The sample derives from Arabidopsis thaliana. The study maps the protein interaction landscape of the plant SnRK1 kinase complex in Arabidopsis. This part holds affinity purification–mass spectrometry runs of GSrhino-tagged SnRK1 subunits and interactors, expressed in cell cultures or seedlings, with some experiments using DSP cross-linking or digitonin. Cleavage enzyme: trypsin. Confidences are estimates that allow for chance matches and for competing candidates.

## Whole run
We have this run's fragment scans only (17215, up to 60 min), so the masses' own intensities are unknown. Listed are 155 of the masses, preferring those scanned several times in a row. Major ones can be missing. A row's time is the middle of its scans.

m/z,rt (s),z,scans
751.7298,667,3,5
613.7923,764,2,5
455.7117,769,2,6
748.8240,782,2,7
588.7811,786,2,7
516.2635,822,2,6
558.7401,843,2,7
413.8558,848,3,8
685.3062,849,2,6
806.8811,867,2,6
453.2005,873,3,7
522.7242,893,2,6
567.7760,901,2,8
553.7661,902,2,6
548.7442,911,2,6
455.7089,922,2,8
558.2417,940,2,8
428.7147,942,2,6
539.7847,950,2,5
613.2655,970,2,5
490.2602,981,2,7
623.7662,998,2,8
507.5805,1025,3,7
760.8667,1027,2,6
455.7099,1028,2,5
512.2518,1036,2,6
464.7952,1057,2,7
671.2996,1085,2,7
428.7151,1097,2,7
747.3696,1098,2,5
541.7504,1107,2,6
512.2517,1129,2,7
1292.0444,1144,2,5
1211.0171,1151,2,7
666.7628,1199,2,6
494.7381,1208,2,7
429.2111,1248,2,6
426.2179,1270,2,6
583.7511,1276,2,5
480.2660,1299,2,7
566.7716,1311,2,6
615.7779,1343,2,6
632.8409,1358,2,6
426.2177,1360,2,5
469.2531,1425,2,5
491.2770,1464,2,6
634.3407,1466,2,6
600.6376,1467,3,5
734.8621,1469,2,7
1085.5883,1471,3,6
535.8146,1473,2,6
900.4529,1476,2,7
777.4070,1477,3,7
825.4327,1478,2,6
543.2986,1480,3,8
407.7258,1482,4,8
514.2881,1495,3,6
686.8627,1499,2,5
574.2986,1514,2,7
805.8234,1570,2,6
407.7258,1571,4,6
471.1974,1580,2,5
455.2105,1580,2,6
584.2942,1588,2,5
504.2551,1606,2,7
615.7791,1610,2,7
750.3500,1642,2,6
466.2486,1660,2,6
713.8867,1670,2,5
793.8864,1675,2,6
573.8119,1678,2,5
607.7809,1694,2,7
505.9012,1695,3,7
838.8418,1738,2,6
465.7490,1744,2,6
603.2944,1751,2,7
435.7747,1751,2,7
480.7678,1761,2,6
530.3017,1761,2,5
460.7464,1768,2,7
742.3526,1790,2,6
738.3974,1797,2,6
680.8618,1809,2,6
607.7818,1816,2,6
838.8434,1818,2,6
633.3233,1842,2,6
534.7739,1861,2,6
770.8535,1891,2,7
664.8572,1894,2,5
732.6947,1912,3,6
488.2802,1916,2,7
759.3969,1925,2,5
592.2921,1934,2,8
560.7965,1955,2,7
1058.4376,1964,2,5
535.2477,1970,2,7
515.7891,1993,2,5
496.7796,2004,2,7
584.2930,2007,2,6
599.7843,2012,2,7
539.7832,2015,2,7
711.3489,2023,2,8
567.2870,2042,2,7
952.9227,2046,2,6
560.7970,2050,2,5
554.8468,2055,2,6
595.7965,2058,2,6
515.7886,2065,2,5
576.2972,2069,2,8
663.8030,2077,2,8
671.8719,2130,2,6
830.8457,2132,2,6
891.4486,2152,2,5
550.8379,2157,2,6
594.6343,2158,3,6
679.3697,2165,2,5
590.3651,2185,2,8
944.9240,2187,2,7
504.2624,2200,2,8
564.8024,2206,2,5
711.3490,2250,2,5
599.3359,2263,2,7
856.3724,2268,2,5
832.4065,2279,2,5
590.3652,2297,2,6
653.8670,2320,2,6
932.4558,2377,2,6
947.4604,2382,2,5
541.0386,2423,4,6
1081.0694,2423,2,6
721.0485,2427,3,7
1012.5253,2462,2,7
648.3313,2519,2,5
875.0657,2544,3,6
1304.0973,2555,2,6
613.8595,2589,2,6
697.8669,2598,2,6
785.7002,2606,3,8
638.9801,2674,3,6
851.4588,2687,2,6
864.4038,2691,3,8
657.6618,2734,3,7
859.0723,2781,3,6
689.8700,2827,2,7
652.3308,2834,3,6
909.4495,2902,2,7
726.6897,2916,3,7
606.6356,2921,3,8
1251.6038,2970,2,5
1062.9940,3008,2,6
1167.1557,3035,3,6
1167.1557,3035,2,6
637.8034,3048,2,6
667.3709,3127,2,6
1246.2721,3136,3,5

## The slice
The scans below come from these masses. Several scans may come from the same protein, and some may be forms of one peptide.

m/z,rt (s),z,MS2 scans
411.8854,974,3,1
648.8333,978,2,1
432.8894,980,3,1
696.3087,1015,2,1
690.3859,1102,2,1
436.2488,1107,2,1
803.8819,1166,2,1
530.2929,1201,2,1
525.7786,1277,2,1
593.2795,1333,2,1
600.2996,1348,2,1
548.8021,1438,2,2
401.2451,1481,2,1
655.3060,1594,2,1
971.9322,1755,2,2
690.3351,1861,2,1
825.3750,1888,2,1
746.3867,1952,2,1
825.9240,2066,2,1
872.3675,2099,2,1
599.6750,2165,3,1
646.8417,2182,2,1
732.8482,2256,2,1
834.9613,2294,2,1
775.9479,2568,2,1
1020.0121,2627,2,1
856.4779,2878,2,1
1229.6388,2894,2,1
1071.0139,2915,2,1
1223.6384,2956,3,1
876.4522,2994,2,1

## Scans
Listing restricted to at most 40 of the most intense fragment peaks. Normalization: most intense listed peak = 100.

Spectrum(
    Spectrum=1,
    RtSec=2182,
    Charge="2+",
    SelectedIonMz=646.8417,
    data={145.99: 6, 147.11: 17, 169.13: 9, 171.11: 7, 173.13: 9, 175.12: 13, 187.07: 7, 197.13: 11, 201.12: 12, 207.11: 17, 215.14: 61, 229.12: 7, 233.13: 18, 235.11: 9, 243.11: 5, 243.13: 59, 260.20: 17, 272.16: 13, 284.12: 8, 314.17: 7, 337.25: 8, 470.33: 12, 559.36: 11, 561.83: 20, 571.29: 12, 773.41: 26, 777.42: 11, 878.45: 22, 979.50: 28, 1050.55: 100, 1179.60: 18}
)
Hits:
- IEATTW[Dioxidation]DALIK (very likely)
Protein: Pentatricopeptide repeat-containing protein At1g80270, mitochondrial (At1g80270, Q9C977)
Peak assignments: y1 (147.11), y2 (260.20), y5 (559.36), y6 (777.42), y7 (878.45), y8 (979.50), y9 (1050.55), y10 (1179.60), b2 (243.13), b3 (314.17), a2 (215.14), int(DA) (187.07)

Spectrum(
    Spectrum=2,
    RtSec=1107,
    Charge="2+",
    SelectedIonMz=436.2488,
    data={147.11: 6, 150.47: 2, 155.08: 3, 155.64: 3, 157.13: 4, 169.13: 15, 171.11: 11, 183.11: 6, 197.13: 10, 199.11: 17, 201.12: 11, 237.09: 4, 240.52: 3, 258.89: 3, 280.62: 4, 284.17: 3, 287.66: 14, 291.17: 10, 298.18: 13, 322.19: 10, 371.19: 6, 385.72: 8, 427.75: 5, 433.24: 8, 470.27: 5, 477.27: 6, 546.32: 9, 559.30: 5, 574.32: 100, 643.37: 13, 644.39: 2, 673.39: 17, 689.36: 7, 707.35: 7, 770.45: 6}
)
Hits:
- TPVPSVSGK (near certain)
Protein: At1g08580 (At1g08580, Q9FRS7)
Peak assignments: y1 (147.11), y3 (291.17), y5 (477.27), y6 (574.32), y6(2+) (287.66), y7 (673.39), y8(2+) (385.72), b2 (199.11), b3 (298.18), a2 (171.11), int(PV-28) (169.13), int(PV) (197.13), int(PSVS) (371.19)

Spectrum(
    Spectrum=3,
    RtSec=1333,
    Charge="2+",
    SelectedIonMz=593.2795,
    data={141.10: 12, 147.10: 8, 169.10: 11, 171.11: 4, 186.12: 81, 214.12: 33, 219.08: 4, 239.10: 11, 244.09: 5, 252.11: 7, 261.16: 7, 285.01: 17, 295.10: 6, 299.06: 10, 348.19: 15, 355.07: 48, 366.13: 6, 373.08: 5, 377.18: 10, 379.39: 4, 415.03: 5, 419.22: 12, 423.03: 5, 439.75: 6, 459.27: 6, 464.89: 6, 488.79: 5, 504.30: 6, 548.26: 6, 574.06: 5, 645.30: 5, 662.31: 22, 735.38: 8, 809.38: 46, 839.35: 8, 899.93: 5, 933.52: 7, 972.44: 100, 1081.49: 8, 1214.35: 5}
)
Hits:
- NVYFNEASGGK (near certain)
Protein: Tubulin beta-9 chain (TUBB9, P29517)
Peak assignments: y3 (261.16), y4 (348.19), y5 (419.22), y6 (548.26), y7 (662.31), y8 (809.38), y9 (972.44), b2 (214.12), b3 (377.18), y7-17 (645.30), a2 (186.12), int(NE) (244.09)

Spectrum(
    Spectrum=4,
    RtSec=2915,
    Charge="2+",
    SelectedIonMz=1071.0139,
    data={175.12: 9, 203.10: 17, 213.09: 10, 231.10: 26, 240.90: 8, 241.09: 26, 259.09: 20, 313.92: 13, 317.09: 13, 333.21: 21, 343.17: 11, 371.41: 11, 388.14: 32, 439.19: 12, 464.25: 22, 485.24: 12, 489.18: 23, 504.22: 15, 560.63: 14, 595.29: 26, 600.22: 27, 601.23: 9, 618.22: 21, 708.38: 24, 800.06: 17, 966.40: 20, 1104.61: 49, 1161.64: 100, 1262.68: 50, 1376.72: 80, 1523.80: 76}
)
Hits:
- TEEEEFNTGPLSVLMMSVK (near certain)
Protein: Small nuclear ribonucleoprotein Sm D2 (At2g47640, Q8RUH0)
Peak assignments: y3 (333.21), y4 (464.25), y5 (595.29), y6 (708.38), y10 (1104.61), y11 (1161.64), y12 (1262.68), y13 (1376.72), y14 (1523.80), b2 (231.10), b4 (489.18), b5 (618.22), b2-18 (213.09), b5-18 (600.22), a2 (203.10), int(EE) (259.09), int(EEE) (388.14)

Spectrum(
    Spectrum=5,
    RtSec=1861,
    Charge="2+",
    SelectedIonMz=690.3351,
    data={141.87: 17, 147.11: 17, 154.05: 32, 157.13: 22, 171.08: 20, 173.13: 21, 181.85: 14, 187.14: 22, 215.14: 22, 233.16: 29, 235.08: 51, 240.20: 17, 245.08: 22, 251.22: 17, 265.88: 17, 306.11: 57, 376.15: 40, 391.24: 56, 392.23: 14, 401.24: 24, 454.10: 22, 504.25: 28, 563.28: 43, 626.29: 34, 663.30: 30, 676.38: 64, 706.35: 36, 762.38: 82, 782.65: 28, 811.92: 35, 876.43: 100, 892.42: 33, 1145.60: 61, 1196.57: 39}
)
Hits:
- SM[Oxidation]AAQLAQGDPFK (near certain)
Protein: Pentatricopeptide repeat-containing protein At1g80270, mitochondrial (At1g80270, Q9C977)
Peak assignments: y1 (147.11), y3 (391.24), y5 (563.28), y7 (762.38), y11 (1145.60), b2 (235.08), b3 (306.11), b2-64 (171.08)

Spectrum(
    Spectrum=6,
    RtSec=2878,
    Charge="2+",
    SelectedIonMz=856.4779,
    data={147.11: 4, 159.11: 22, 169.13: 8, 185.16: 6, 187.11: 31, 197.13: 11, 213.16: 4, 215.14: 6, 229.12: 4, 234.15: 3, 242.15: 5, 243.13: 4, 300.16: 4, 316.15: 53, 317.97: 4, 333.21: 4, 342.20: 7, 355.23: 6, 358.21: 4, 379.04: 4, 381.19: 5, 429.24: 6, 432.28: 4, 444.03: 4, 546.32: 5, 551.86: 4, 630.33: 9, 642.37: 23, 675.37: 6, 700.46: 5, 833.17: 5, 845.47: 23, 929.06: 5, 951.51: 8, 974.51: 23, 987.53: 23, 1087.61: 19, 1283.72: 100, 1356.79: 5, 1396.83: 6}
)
Hits:
- SVELPVLEGLENVVSK (near certain)
Protein: EH domain-containing protein 2 (EHD2, B3LF48)
Peak assignments: y1 (147.11), y2 (234.15), y3 (333.21), y4 (432.28), y5 (546.32), y6 (675.37), y8 (845.47), y9 (974.51), y10 (1087.61), y12 (1283.72), y12(2+) (642.37), b2 (187.11), b3 (316.15), b4 (429.24), a2 (159.11), int(PV-28) (169.13), int(VL-28) (185.16), int(PV) (197.13), int(VL) (213.16), int(EL-28) (215.14), int(VE) (229.12), int(EL) (243.13), int(LEG) (300.16), int(VEL) (342.20)

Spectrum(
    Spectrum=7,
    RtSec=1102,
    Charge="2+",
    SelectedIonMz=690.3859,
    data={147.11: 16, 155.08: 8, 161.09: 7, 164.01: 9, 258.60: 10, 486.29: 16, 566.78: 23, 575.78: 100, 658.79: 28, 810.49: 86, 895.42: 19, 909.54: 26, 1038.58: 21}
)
Hits:
- VGNAEVPNNKPLK (very likely)
Protein: Small ribosomal subunit protein uS13m (RPS13, Q9CA19)
Peak assignments: y1 (147.11), y7 (810.49), y8 (909.54), y9 (1038.58), b9 (895.42)

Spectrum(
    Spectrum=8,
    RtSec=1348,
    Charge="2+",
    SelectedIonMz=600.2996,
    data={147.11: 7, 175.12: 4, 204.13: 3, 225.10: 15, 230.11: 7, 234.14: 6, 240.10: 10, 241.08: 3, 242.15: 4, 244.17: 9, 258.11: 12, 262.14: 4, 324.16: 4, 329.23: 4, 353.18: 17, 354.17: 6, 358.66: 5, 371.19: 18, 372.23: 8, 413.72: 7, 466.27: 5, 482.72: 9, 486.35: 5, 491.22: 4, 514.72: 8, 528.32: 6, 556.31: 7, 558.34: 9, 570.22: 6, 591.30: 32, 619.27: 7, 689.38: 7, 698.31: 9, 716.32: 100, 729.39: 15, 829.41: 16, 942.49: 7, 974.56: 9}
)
Hits:
- QEIIPGADNDK (near certain)
Protein: hypothetical protein (At5g12120, A0A178U7T2)
Peak assignments: y1 (147.11), y2 (262.14), y4 (491.22), y6 (619.27), y7 (716.32), y7(2+) (358.66), y8 (829.41), y9 (942.49), b2 (258.11), b3 (371.19), y7-18 (698.31), b2-18 (240.10), b2-17 (241.08), b3-18 (353.18), b3-17 (354.17), b4-18 (466.27), a2 (230.11), parent-18(2+) (591.30)

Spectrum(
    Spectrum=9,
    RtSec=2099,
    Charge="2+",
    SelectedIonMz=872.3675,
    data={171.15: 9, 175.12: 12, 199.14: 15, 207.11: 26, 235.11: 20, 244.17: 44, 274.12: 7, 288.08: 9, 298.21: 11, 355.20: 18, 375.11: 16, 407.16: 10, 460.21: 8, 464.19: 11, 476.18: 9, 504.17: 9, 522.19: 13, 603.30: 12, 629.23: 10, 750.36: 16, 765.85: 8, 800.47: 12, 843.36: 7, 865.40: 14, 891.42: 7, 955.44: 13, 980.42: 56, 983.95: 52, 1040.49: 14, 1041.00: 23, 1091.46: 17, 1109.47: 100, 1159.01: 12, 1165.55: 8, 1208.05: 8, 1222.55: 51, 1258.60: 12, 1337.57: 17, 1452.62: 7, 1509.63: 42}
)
Hits:
- FSGDDLEDDFTEEPK (near certain)
Protein: CCHC-type domain-containing protein (At5g52380, A0A178UL73)
Peak assignments: y2 (244.17), y5 (603.30), y6 (750.36), y7 (865.40), y8 (980.42), y9 (1109.47), y10 (1222.55), y11 (1337.57), y12 (1452.62), y13 (1509.63), b2 (235.11), b4 (407.16), b5 (522.19), y3-18 (355.20), y9-18 (1091.46), b3-18 (274.12), b5-18 (504.17), a2 (207.11), int(GDD) (288.08), int(SGDD) (375.11)

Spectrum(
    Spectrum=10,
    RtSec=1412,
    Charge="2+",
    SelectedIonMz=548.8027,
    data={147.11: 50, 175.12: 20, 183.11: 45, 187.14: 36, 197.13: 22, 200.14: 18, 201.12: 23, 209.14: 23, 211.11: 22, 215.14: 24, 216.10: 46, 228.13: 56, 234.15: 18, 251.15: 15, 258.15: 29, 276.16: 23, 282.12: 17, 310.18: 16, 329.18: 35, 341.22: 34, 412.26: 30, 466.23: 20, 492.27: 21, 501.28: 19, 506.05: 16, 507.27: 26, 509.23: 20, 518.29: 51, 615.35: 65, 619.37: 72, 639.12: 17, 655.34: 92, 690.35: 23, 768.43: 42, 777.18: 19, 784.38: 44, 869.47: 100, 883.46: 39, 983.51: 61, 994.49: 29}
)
Hits:
- LNTIHLEEK (near certain)
Protein: Clathrin light chain 1 (At2g20760, Q9SKU1)
Peak assignments: y1 (147.11), y2 (276.16), y4 (518.29), y5 (655.34), y6 (768.43), y7 (869.47), y8 (983.51), y8(2+) (492.27), b2 (228.13), b3 (329.18), y2-18 (258.15), b2-17 (211.11), a2 (200.14), int(TI-28) (187.14), int(TI-18) (197.13), int(TI) (215.14), int(NT) (216.10), int(IH) (251.15), int(HLEE) (509.23)

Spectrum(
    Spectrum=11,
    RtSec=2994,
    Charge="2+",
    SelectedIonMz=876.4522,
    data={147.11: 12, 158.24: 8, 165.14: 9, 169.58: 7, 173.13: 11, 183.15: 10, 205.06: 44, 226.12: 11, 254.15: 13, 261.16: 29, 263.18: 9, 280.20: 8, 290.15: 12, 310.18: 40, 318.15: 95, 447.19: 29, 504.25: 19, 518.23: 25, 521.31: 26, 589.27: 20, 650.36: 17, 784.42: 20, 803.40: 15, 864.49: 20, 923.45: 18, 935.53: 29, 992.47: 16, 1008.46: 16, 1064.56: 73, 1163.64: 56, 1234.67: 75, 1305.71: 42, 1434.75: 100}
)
Hits:
- M[Oxidation]GLEAAVEATLEFLNK (near certain)
Protein: Pyruvate decarboxylase 1 (PDC1, O82647) (or a close relative)
Peak assignments: y1 (147.11), y2 (261.16), y4 (521.31), y5 (650.36), y7 (864.49), y8 (935.53), y9 (1064.56), y10 (1163.64), y11 (1234.67), y12 (1305.71), y13 (1434.75), b2 (205.06), b3 (318.15), b4 (447.19), b5 (518.23), b6 (589.27), b3-64 (254.15), a3 (290.15), int(EFLN) (504.25)

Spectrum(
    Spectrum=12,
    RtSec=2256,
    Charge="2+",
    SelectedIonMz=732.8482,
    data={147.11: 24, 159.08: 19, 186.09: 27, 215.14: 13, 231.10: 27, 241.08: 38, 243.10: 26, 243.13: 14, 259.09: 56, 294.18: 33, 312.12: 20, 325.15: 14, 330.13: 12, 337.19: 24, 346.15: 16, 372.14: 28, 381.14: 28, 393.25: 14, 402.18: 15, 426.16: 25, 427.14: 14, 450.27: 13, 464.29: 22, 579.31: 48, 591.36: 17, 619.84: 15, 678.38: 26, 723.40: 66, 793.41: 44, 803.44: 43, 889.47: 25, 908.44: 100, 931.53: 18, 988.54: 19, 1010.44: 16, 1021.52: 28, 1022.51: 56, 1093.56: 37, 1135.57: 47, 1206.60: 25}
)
Hits:
- EEANLDDVDAVFK (near certain)
Protein: CBL-interacting serine/threonine-protein kinase 26 (CIPK26, Q84VQ3)
Peak assignments: y1 (147.11), y2 (294.18), y3 (393.25), y4 (464.29), y5 (579.31), y6 (678.38), y7 (793.41), y8 (908.44), y9 (1021.52), y10 (1135.57), y11 (1206.60), b2 (259.09), b3 (330.13), b2-18 (241.08), b3-18 (312.12), b4-18 (426.16), a2 (231.10), int(AN) (186.09)

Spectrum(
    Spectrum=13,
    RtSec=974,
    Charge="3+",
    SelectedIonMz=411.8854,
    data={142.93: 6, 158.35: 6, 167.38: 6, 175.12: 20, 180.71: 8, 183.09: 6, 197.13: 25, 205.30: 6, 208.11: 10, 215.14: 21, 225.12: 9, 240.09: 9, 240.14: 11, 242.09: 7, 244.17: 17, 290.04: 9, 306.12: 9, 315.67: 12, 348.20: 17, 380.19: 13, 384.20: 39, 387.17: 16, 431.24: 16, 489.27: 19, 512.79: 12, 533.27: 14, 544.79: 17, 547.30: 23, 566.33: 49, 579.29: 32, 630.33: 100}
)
Hits:
- GAQPLHPAAM[Oxidation]PK (very likely)
Protein: DEAD-box ATP-dependent RNA helicase 40 (RH40, Q9SQV1)
Peak assignments: y2 (244.17), y5 (533.27), y6 (630.33), y6(2+) (315.67), y7(2+) (384.20), y9(2+) (489.27), y6-64 (566.33), y10-17(2+) (544.79), b3-17 (240.09), int(PLH) (348.20), int(PAAM[Oxidation]) (387.17)

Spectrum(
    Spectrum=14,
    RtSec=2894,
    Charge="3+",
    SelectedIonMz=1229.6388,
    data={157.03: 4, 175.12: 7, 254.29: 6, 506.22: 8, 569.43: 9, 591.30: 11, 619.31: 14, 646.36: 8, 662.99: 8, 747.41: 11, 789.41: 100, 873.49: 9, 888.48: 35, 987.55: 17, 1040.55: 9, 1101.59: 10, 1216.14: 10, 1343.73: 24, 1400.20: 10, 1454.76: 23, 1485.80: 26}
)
Hits:
- VSGFDIKPPVESVVNLDM[Oxidation]NAAAAIENVVPTSLSER selected as M+2 (likely)
Protein: DEAD-box ATP-dependent RNA helicase 40 (RH40, Q9SQV1), if the peptide is right
Peak assignments: y1 (175.12), y5 (591.30), y7 (789.41), y8 (888.48), y9 (987.55), y10 (1101.59), y12 (1343.73), y14 (1485.80), b5 (506.22), b6 (619.31), b7 (747.41)

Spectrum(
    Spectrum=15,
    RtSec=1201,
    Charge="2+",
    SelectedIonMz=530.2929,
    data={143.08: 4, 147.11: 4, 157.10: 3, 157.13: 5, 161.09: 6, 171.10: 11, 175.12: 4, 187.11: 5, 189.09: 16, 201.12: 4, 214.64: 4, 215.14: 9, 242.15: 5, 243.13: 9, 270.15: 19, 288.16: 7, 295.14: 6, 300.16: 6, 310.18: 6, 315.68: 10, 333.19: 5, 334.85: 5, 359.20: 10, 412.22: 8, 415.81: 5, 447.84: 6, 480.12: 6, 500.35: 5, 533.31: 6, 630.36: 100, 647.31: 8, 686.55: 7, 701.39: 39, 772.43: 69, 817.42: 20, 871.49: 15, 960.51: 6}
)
Hits:
- TSVAAPTVASR (near certain)
Protein: Pentatricopeptide repeat-containing protein At1g02370, mitochondrial (At1g02370, Q9FZ24)
Peak assignments: y1 (175.12), y3 (333.19), y5 (533.31), y6 (630.36), y6(2+) (315.68), y7 (701.39), y8 (772.43), y9 (871.49), b2 (189.09), b3 (288.16), b4 (359.20), b3-18 (270.15), b5-18 (412.22), a2 (161.09), int(AA) (143.08), int(SV) (187.11)

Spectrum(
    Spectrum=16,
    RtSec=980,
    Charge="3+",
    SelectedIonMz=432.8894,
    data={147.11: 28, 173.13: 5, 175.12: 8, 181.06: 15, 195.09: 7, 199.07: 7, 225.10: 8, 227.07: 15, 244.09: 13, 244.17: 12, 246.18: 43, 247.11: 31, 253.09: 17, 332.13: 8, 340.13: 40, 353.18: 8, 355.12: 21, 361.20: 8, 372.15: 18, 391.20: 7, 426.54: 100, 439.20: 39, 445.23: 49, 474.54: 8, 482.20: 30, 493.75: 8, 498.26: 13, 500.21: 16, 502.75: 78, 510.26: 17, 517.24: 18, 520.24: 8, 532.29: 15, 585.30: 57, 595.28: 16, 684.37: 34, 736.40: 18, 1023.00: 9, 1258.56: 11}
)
Hits:
- QDQQLVSHDVK (near certain)
Protein: 60S ribosomal export protein NMD3 (AT9943_LOCUS6298, A0A7G2EB84)
Peak assignments: y1 (147.11), y2 (246.18), y3 (361.20), y4 (498.26), y5 (585.30), y6 (684.37), b2 (244.09), b3 (372.15), b4 (500.21), b2-17 (227.07), b3-17 (355.12), b4-18 (482.20), b5-18 (595.28), b9-18(2+) (517.24), int(SHD) (340.13), int(VSHD) (439.20)

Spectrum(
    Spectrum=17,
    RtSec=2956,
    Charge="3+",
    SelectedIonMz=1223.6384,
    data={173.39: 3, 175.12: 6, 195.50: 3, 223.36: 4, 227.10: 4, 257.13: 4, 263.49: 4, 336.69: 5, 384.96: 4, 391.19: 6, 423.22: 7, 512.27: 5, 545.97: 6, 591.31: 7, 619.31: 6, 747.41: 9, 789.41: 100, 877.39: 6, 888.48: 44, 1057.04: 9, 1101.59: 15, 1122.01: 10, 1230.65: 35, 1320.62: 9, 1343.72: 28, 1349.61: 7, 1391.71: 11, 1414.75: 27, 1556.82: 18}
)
Hits:
- VSGFDIKPPVESVVNLDMNAAAAIENVVPTSLSER (very likely)
Protein: DEAD-box ATP-dependent RNA helicase 40 (RH40, Q9SQV1)
Peak assignments: y1 (175.12), y5 (591.31), y7 (789.41), y8 (888.48), y10 (1101.59), y11 (1230.65), y12 (1343.72), y13 (1414.75), y15 (1556.82), b4 (391.19), b6 (619.31), b7 (747.41), b20(2+) (1057.04), b10-17(2+) (512.27), int(NAA) (257.13), int(PPVE) (423.22)

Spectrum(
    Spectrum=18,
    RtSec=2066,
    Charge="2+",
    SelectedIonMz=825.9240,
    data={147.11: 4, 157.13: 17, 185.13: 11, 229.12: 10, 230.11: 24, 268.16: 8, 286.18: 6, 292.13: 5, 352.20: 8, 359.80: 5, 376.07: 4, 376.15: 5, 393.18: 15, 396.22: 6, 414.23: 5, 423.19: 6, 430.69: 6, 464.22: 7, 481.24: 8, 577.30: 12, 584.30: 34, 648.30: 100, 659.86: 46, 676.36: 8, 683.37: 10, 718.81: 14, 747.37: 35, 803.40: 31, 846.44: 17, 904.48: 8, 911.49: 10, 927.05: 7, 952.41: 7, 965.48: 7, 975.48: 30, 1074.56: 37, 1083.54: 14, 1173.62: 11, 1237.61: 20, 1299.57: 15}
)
Hits:
- AITQYVEVVPQM[Oxidation]EK (near certain)
Protein: DEAD-box ATP-dependent RNA helicase 40 (RH40, Q9SQV1)
Peak assignments: y1 (147.11), y3 (423.19), y5 (648.30), y6 (747.37), y7 (846.44), y8 (975.48), y9 (1074.56), y10 (1237.61), b2 (185.13), b3 (286.18), b4 (414.23), b5 (577.30), b6 (676.36), b8 (904.48), y5-64 (584.30), y8-64 (911.49), y10-64 (1173.62), b3-18 (268.16), b4-18 (396.22), a2 (157.13), int(VE) (229.12), int(TQ) (230.11), int(QY) (292.13), int(TQY) (393.18)

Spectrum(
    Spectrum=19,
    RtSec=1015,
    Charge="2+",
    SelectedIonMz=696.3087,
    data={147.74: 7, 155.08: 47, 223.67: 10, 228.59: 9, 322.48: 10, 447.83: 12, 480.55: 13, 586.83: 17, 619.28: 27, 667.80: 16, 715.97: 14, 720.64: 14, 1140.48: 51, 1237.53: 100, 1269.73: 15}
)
Hits:
- GPPPGDDHWGSNR (likely)
Protein: Eukaryotic translation initiation factor 3 subunit A (TIF3A1, Q9LD55), if the peptide is right
Peak assignments: y10 (1140.48), y11 (1237.53), y11(2+) (619.28), y12(2+) (667.80), b2 (155.08)

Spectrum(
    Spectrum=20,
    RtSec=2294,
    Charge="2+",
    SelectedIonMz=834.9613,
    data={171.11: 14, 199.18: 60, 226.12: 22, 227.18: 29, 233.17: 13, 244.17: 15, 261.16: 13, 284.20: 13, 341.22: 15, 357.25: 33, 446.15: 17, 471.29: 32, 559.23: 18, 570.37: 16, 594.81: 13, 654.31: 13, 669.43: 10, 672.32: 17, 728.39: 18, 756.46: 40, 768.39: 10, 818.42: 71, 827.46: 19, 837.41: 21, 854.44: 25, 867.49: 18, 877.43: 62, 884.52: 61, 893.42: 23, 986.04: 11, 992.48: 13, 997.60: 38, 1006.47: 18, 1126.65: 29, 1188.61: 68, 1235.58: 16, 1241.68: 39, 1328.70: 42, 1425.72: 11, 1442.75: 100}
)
Hits:
- IINSDEIQSVVNPIK (near certain)
Protein: Large ribosomal subunit protein uL4z (RPL4A, Q9SF40)
Peak assignments: y3 (357.25), y4 (471.29), y5 (570.37), y6 (669.43), y7 (756.46), y8 (884.52), y9 (997.60), y10 (1126.65), y11 (1241.68), y12 (1328.70), y13 (1442.75), b2 (227.18), b3 (341.22), b6 (672.32), y8-17 (867.49), y13-17 (1425.72), b6-18 (654.31), a2 (199.18), int(NSDE) (446.15)

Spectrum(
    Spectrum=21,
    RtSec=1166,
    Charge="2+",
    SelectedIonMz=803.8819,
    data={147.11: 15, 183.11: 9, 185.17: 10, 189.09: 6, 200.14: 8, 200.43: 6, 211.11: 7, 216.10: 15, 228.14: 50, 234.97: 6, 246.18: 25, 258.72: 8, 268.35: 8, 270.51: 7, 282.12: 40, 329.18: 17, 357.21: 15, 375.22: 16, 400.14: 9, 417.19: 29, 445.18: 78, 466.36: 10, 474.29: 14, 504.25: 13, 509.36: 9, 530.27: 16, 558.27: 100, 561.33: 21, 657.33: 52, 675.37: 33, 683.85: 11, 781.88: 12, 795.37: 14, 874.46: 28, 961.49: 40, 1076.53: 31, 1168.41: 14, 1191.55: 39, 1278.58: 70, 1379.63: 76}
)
Hits:
- INTSDDSAQNSVEVK (near certain)
Protein: CCHC-type domain-containing protein (At5g52380, A0A178UL73)
Peak assignments: y1 (147.11), y2 (246.18), y3 (375.22), y4 (474.29), y5 (561.33), y6 (675.37), y8 (874.46), y9 (961.49), y10 (1076.53), y11 (1191.55), y12 (1278.58), y13 (1379.63), b2 (228.14), b3 (329.18), y3-18 (357.21), b2-17 (211.11), a2 (200.14), parent-17(2+) (795.37), int(TS) (189.09), int(NT) (216.10)

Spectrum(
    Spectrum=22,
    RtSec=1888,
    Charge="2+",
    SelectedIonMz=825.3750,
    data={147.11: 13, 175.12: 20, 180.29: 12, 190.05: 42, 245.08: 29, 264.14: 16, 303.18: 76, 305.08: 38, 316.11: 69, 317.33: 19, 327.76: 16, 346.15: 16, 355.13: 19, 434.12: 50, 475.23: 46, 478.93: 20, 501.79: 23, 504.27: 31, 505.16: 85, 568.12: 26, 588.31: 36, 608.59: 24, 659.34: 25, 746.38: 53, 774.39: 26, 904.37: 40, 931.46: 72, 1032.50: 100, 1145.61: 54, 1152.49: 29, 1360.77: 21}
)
Hits:
- [Acetyl]-M[Oxidation]DEALTNASAIGDQR (near certain)
Protein: COP9 signalosome complex subunit 4 (CSN4, Q8L5U0)
Peak assignments: y1 (175.12), y2 (303.18), y4 (475.23), y5 (588.31), y6 (659.34), y7 (746.38), y9 (931.46), y10 (1032.50), y11 (1145.61), b1 (190.05), b2 (305.08), b3 (434.12), b4 (505.16), b8 (904.37), int(DE) (245.08), int(DEA) (316.11)

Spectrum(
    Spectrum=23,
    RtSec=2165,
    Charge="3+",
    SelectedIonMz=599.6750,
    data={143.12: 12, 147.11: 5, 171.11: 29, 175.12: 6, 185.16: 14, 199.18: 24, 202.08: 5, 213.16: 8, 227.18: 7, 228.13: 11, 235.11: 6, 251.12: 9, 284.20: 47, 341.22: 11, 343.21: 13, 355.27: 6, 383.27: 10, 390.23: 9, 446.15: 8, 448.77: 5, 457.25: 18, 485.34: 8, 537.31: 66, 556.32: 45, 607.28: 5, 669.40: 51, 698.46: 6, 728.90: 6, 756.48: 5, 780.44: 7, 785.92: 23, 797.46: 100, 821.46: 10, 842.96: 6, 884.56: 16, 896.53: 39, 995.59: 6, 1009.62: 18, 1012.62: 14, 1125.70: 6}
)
Against scan 20, this peptide measures about 128.10 Da heavier. Recurring here: scan 20's b2 and b3. Shifted by that mass: that scan's y3 to 485.34 (y4 here), y5 to 698.46 (y6 here), y7 to 884.56 (y8 here), y8 to 1012.62 (y9 here), y9 to 1125.70 (y10 here).
Hits:
- IINSDEIQSVVNPIKK (near certain)
Protein: Large ribosomal subunit protein uL4z (RPL4A, Q9SF40)
Peak assignments: y1 (147.11), y4 (485.34), y6 (698.46), y8 (884.56), y9 (1012.62), y10 (1125.70), y13(2+) (728.90), y14(2+) (785.92), b2 (227.18), b3 (341.22), y9-17 (995.59), a2 (199.18)

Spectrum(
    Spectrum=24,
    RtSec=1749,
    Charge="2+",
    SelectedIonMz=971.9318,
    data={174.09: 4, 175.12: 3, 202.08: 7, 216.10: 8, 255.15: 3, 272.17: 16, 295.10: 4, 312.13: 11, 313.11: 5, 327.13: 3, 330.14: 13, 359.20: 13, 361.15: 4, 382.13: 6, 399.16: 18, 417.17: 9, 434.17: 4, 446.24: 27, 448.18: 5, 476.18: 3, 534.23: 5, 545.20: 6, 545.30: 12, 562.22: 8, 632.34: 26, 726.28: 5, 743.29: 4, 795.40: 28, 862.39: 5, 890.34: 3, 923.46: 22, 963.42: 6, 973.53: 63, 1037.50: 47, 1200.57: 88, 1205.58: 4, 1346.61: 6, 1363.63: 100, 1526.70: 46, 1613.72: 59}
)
Hits:
- NSQSYYYNQYSVSSPR (near certain)
Protein: FCS-Like Zinc finger 1 (FLZ1, Q9FGQ9)
Peak assignments: y1 (175.12), y2 (272.17), y3 (359.20), y4 (446.24), y5 (545.30), y6 (632.34), y7 (795.40), y8 (923.46), y9 (1037.50), y10 (1200.57), y11 (1363.63), y12 (1526.70), y13 (1613.72), b2 (202.08), b3 (330.14), b4 (417.17), y2-17 (255.15), y11-17 (1346.61), y14-18(2+) (862.39), b3-18 (312.13), b3-17 (313.11), b4-18 (399.16), b5-18 (562.22), b6-17 (726.28), a2 (174.09), parent-17(2+) (963.42), int(SQ) (216.10), int(YY) (327.13)

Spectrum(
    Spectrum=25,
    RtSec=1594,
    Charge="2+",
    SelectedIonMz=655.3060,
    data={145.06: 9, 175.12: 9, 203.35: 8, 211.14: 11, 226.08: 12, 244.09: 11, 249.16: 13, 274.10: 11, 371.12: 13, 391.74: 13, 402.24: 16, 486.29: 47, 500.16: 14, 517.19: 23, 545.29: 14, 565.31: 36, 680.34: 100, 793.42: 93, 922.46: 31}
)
Hits:
- SGENEIDYINR (near certain)
Protein: MAG4 (AXX17_At3g30070, A0A178VJ01)
Peak assignments: y1 (175.12), y3 (402.24), y4 (565.31), y5 (680.34), y6 (793.42), y7 (922.46), b2 (145.06), b3 (274.10), b5 (517.19), b4-17 (371.12), b5-17 (500.16), int(EN-18) (226.08), int(EN) (244.09)

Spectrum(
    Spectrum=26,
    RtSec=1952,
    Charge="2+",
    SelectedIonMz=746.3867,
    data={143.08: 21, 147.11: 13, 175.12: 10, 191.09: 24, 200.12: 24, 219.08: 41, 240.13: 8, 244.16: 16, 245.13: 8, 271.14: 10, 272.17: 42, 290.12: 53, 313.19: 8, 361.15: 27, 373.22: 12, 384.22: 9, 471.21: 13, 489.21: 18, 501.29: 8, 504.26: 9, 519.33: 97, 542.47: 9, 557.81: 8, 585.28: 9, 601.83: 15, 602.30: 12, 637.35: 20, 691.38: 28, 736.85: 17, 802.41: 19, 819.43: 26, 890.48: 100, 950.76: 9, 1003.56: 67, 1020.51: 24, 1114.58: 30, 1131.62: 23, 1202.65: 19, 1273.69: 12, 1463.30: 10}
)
Hits:
- SMAAQLAQGDPFKK (near certain)
Protein: Pentatricopeptide repeat-containing protein At1g80270, mitochondrial (At1g80270, Q9C977)
Peak assignments: y1 (147.11), y4 (519.33), y6 (691.38), y7 (819.43), y8 (890.48), y9 (1003.56), y10 (1131.62), y11 (1202.65), y11(2+) (601.83), y12 (1273.69), y12(2+) (637.35), b2 (219.08), b3 (290.12), b4 (361.15), b5 (489.21), y7-17 (802.41), y10-17 (1114.58), b5-18 (471.21), a2 (191.09), int(AA) (143.08), int(PF) (245.13), int(AAQ) (271.14), int(AQL) (313.19), int(PFK) (373.22), int(AAQL) (384.22)

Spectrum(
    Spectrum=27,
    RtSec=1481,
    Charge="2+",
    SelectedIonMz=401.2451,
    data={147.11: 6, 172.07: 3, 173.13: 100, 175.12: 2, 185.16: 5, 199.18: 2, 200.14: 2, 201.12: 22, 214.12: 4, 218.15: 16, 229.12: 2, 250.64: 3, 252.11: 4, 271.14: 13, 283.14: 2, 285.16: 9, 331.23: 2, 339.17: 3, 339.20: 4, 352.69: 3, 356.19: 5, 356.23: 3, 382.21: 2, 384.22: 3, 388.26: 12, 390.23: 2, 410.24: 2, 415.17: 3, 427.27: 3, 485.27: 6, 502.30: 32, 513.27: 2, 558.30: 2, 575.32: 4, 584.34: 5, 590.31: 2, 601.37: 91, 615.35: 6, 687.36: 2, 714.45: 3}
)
Hits:
- SLVNGLAK (near certain)
Protein: Small ribosomal subunit protein mS86 (rPPR1) (PPR336, Q8LE47)
Peak assignments: y1 (147.11), y2 (218.15), y3 (331.23), y4 (388.26), y5 (502.30), y6 (601.37), y7 (714.45), b2 (201.12), b6 (584.34), y2-18 (200.14), y5-17 (485.27), a2 (173.13), int(NG) (172.07), int(VN) (214.12), int(VNG) (271.14), int(NGL) (285.16), int(NGLA) (356.19), int(LVNG) (384.22)

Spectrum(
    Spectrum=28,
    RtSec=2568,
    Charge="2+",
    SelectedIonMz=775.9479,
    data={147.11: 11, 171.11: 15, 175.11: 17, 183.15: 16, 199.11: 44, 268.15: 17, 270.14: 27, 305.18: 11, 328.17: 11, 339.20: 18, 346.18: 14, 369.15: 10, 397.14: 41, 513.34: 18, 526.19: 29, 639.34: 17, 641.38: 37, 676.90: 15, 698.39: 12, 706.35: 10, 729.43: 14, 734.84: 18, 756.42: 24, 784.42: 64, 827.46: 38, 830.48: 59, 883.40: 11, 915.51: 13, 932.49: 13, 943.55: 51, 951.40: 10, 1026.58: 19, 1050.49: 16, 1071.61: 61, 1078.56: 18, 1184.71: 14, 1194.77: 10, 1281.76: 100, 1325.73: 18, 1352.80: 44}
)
Hits:
- TPAPIQITAEQILR (near certain)
Protein: Cell cycle control crn (Crooked neck) protein-like (Q8GTX9)
Peak assignments: y6 (729.43), y7 (830.48), y8 (943.55), y9 (1071.61), y10 (1184.71), y11 (1281.76), y11(2+) (641.38), y12 (1352.80), y12(2+) (676.90), b2 (199.11), b3 (270.14), a2 (171.11), int(PIQ) (339.20)

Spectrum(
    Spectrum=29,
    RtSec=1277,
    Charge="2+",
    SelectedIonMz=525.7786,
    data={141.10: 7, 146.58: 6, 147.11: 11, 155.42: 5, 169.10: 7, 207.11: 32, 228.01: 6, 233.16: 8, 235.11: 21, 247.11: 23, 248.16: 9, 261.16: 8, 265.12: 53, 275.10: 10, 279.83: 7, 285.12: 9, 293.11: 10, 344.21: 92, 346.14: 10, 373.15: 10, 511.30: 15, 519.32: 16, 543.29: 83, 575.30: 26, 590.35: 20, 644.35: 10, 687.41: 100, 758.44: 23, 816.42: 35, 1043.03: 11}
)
Hits:
- EYAPAGTLTK (near certain)
Protein: Lipoyl synthase, mitochondrial (LIP1, Q9ZWT1)
Peak assignments: y1 (147.11), y2 (248.16), y5 (519.32), y6 (590.35), y7 (687.41), y7(2+) (344.21), y8 (758.44), b2 (293.11), b2-18 (275.10), b3-18 (346.14), a2 (265.12), int(AP-28) (141.10), int(AP) (169.10), int(YA-28) (207.11), int(YA) (235.11)

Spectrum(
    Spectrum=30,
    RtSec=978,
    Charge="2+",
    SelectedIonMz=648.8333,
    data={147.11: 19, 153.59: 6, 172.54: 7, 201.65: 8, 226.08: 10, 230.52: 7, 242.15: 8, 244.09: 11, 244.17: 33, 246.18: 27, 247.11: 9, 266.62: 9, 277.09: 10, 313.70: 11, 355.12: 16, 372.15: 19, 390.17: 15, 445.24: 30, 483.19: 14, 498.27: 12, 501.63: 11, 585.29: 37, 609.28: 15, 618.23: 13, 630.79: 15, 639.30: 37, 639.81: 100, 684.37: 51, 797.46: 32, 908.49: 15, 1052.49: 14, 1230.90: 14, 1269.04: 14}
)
Same neutral mass as scan 16, at another charge and at about the same time. Recurring here: scan 16's b2, b3, y1, y2, y4, y5 and y6.
Hits:
- QDQQLVSHDVK (near certain)
Protein: 60S ribosomal export protein NMD3 (AT9943_LOCUS6298, A0A7G2EB84)
Peak assignments: y1 (147.11), y2 (246.18), y4 (498.27), y5 (585.29), y6 (684.37), y7 (797.46), b2 (244.09), b3 (372.15), y8-17 (908.49), b2-18 (226.08), b3-17 (355.12), b4-17 (483.19)

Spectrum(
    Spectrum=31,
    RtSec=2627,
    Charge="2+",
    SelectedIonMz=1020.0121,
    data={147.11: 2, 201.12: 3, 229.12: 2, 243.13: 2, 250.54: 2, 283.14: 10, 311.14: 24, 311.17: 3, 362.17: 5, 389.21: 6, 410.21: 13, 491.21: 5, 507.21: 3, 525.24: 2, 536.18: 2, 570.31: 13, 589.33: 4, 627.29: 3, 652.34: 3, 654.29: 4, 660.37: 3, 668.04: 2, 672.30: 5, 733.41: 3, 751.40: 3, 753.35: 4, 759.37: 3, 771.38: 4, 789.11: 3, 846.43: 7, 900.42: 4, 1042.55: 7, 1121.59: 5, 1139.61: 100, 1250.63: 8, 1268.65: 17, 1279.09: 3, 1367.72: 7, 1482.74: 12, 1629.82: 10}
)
Hits:
- YFVFDVEPPVGEATVGGQK (near certain)
Protein: 60S ribosomal export protein NMD3 (AT9943_LOCUS6298, A0A7G2EB84)
Peak assignments: y1 (147.11), y4 (389.21), y6 (589.33), y7 (660.37), y9 (846.43), y11 (1042.55), y12 (1139.61), y12(2+) (570.31), y13 (1268.65), y14 (1367.72), y15 (1482.74), y16 (1629.82), b2 (311.14), b3 (410.21), b5 (672.30), b6 (771.38), b7 (900.42), y12-18 (1121.59), b5-18 (654.29), b6-18 (753.35), a2 (283.14), int(TV) (201.12), int(VE) (229.12), int(VFD) (362.17), int(FDVE) (491.21)

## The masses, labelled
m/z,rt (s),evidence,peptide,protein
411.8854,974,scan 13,GAQPLHPAAM[Oxidation]PK,RH40
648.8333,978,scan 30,QDQQLVSHDVK,60S ribosomal export protein NMD3 (A0A7G2EB84)
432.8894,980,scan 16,QDQQLVSHDVK,60S ribosomal export protein NMD3 (A0A7G2EB84)
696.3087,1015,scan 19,GPPPGDDHWGSNR (uncertain),"TIF3A1, if the peptide is right"
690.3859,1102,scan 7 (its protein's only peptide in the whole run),VGNAEVPNNKPLK,RPS13 (rests on one peptide)
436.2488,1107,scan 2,TPVPSVSGK,At1g08580 (Q9FRS7)
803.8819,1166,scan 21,INTSDDSAQNSVEVK,CCHC-type domain-containing protein (A0A178UL73)
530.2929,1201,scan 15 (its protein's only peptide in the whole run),TSVAAPTVASR,At1g02370 (rests on one peptide)
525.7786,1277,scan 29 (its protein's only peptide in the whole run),EYAPAGTLTK,LIP1 (rests on one peptide)
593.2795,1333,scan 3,NVYFNEASGGK,TUBB9
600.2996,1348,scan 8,QEIIPGADNDK,hypothetical protein (A0A178U7T2)
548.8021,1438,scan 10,LNTIHLEEK,At2g20760
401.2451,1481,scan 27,SLVNGLAK,PPR336
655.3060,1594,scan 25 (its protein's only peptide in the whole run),SGENEIDYINR,MAG4 (A0A178VJ01) (rests on one peptide)
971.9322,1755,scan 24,NSQSYYYNQYSVSSPR,FLZ1
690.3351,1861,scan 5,SM[Oxidation]AAQLAQGDPFK,At1g80270
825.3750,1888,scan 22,[Acetyl]-M[Oxidation]DEALTNASAIGDQR,CSN4
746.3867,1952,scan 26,SMAAQLAQGDPFKK,At1g80270
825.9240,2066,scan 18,AITQYVEVVPQM[Oxidation]EK,RH40
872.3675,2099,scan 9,FSGDDLEDDFTEEPK,CCHC-type domain-containing protein (A0A178UL73)
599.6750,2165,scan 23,IINSDEIQSVVNPIKK,RPL4A
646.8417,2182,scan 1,IEATTW[Dioxidation]DALIK,At1g80270
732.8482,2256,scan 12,EEANLDDVDAVFK,CIPK26
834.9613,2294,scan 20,IINSDEIQSVVNPIK,RPL4A
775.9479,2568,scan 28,TPAPIQITAEQILR,Cell cycle control crn (Crooked neck) protein-like (Q8GTX9)
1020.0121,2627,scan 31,YFVFDVEPPVGEATVGGQK,60S ribosomal export protein NMD3 (A0A7G2EB84)
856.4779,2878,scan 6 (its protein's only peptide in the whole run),SVELPVLEGLENVVSK,EHD2 (rests on one peptide)
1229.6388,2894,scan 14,VSGFDIKPPVESVVNLDM[Oxidation]NAAAAIENVVPTSLSER selected as M+2 (uncertain),"RH40, if the peptide is right"
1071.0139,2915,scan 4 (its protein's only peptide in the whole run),TEEEEFNTGPLSVLMMSVK,Small nuclear ribonucleoprotein Sm D2 (Q8RUH0) (rests on one peptide)
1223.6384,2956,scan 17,VSGFDIKPPVESVVNLDMNAAAAIENVVPTSLSER,RH40
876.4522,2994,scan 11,M[Oxidation]GLEAAVEATLEFLNK,PDC1 (or a close relative)

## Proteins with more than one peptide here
- Scans 1, 5 and 26: 3 peptides of Pentatricopeptide repeat-containing protein At1g80270, mitochondrial (At1g80270, Q9C977). These scans cover residues 468-478 and 575-588 of its 596 residues.
- Scans 9 and 21: 2 peptides of CCHC-type domain-containing protein (At5g52380, A0A178UL73). These scans cover residues 222-236 and 241-255 of its 268 residues.
- Scans 13, 17 and 18: 3 peptides of DEAD-box ATP-dependent RNA helicase 40 (RH40, Q9SQV1). These scans cover residues 350-361, 653-666 and 1031-1065 of its 1088 residues. Scan 14 may belong here too.
- Scans 16, 30 and 31: 2 peptides of 60S ribosomal export protein NMD3 (AT9943_LOCUS6298, A0A7G2EB84). These scans cover residues 347-357 and 441-459 of its 637 residues.
- Scans 20 and 23: 2 peptides of Large ribosomal subunit protein uL4z (RPL4A, Q9SF40). These scans cover residues 298-313 of its 406 residues.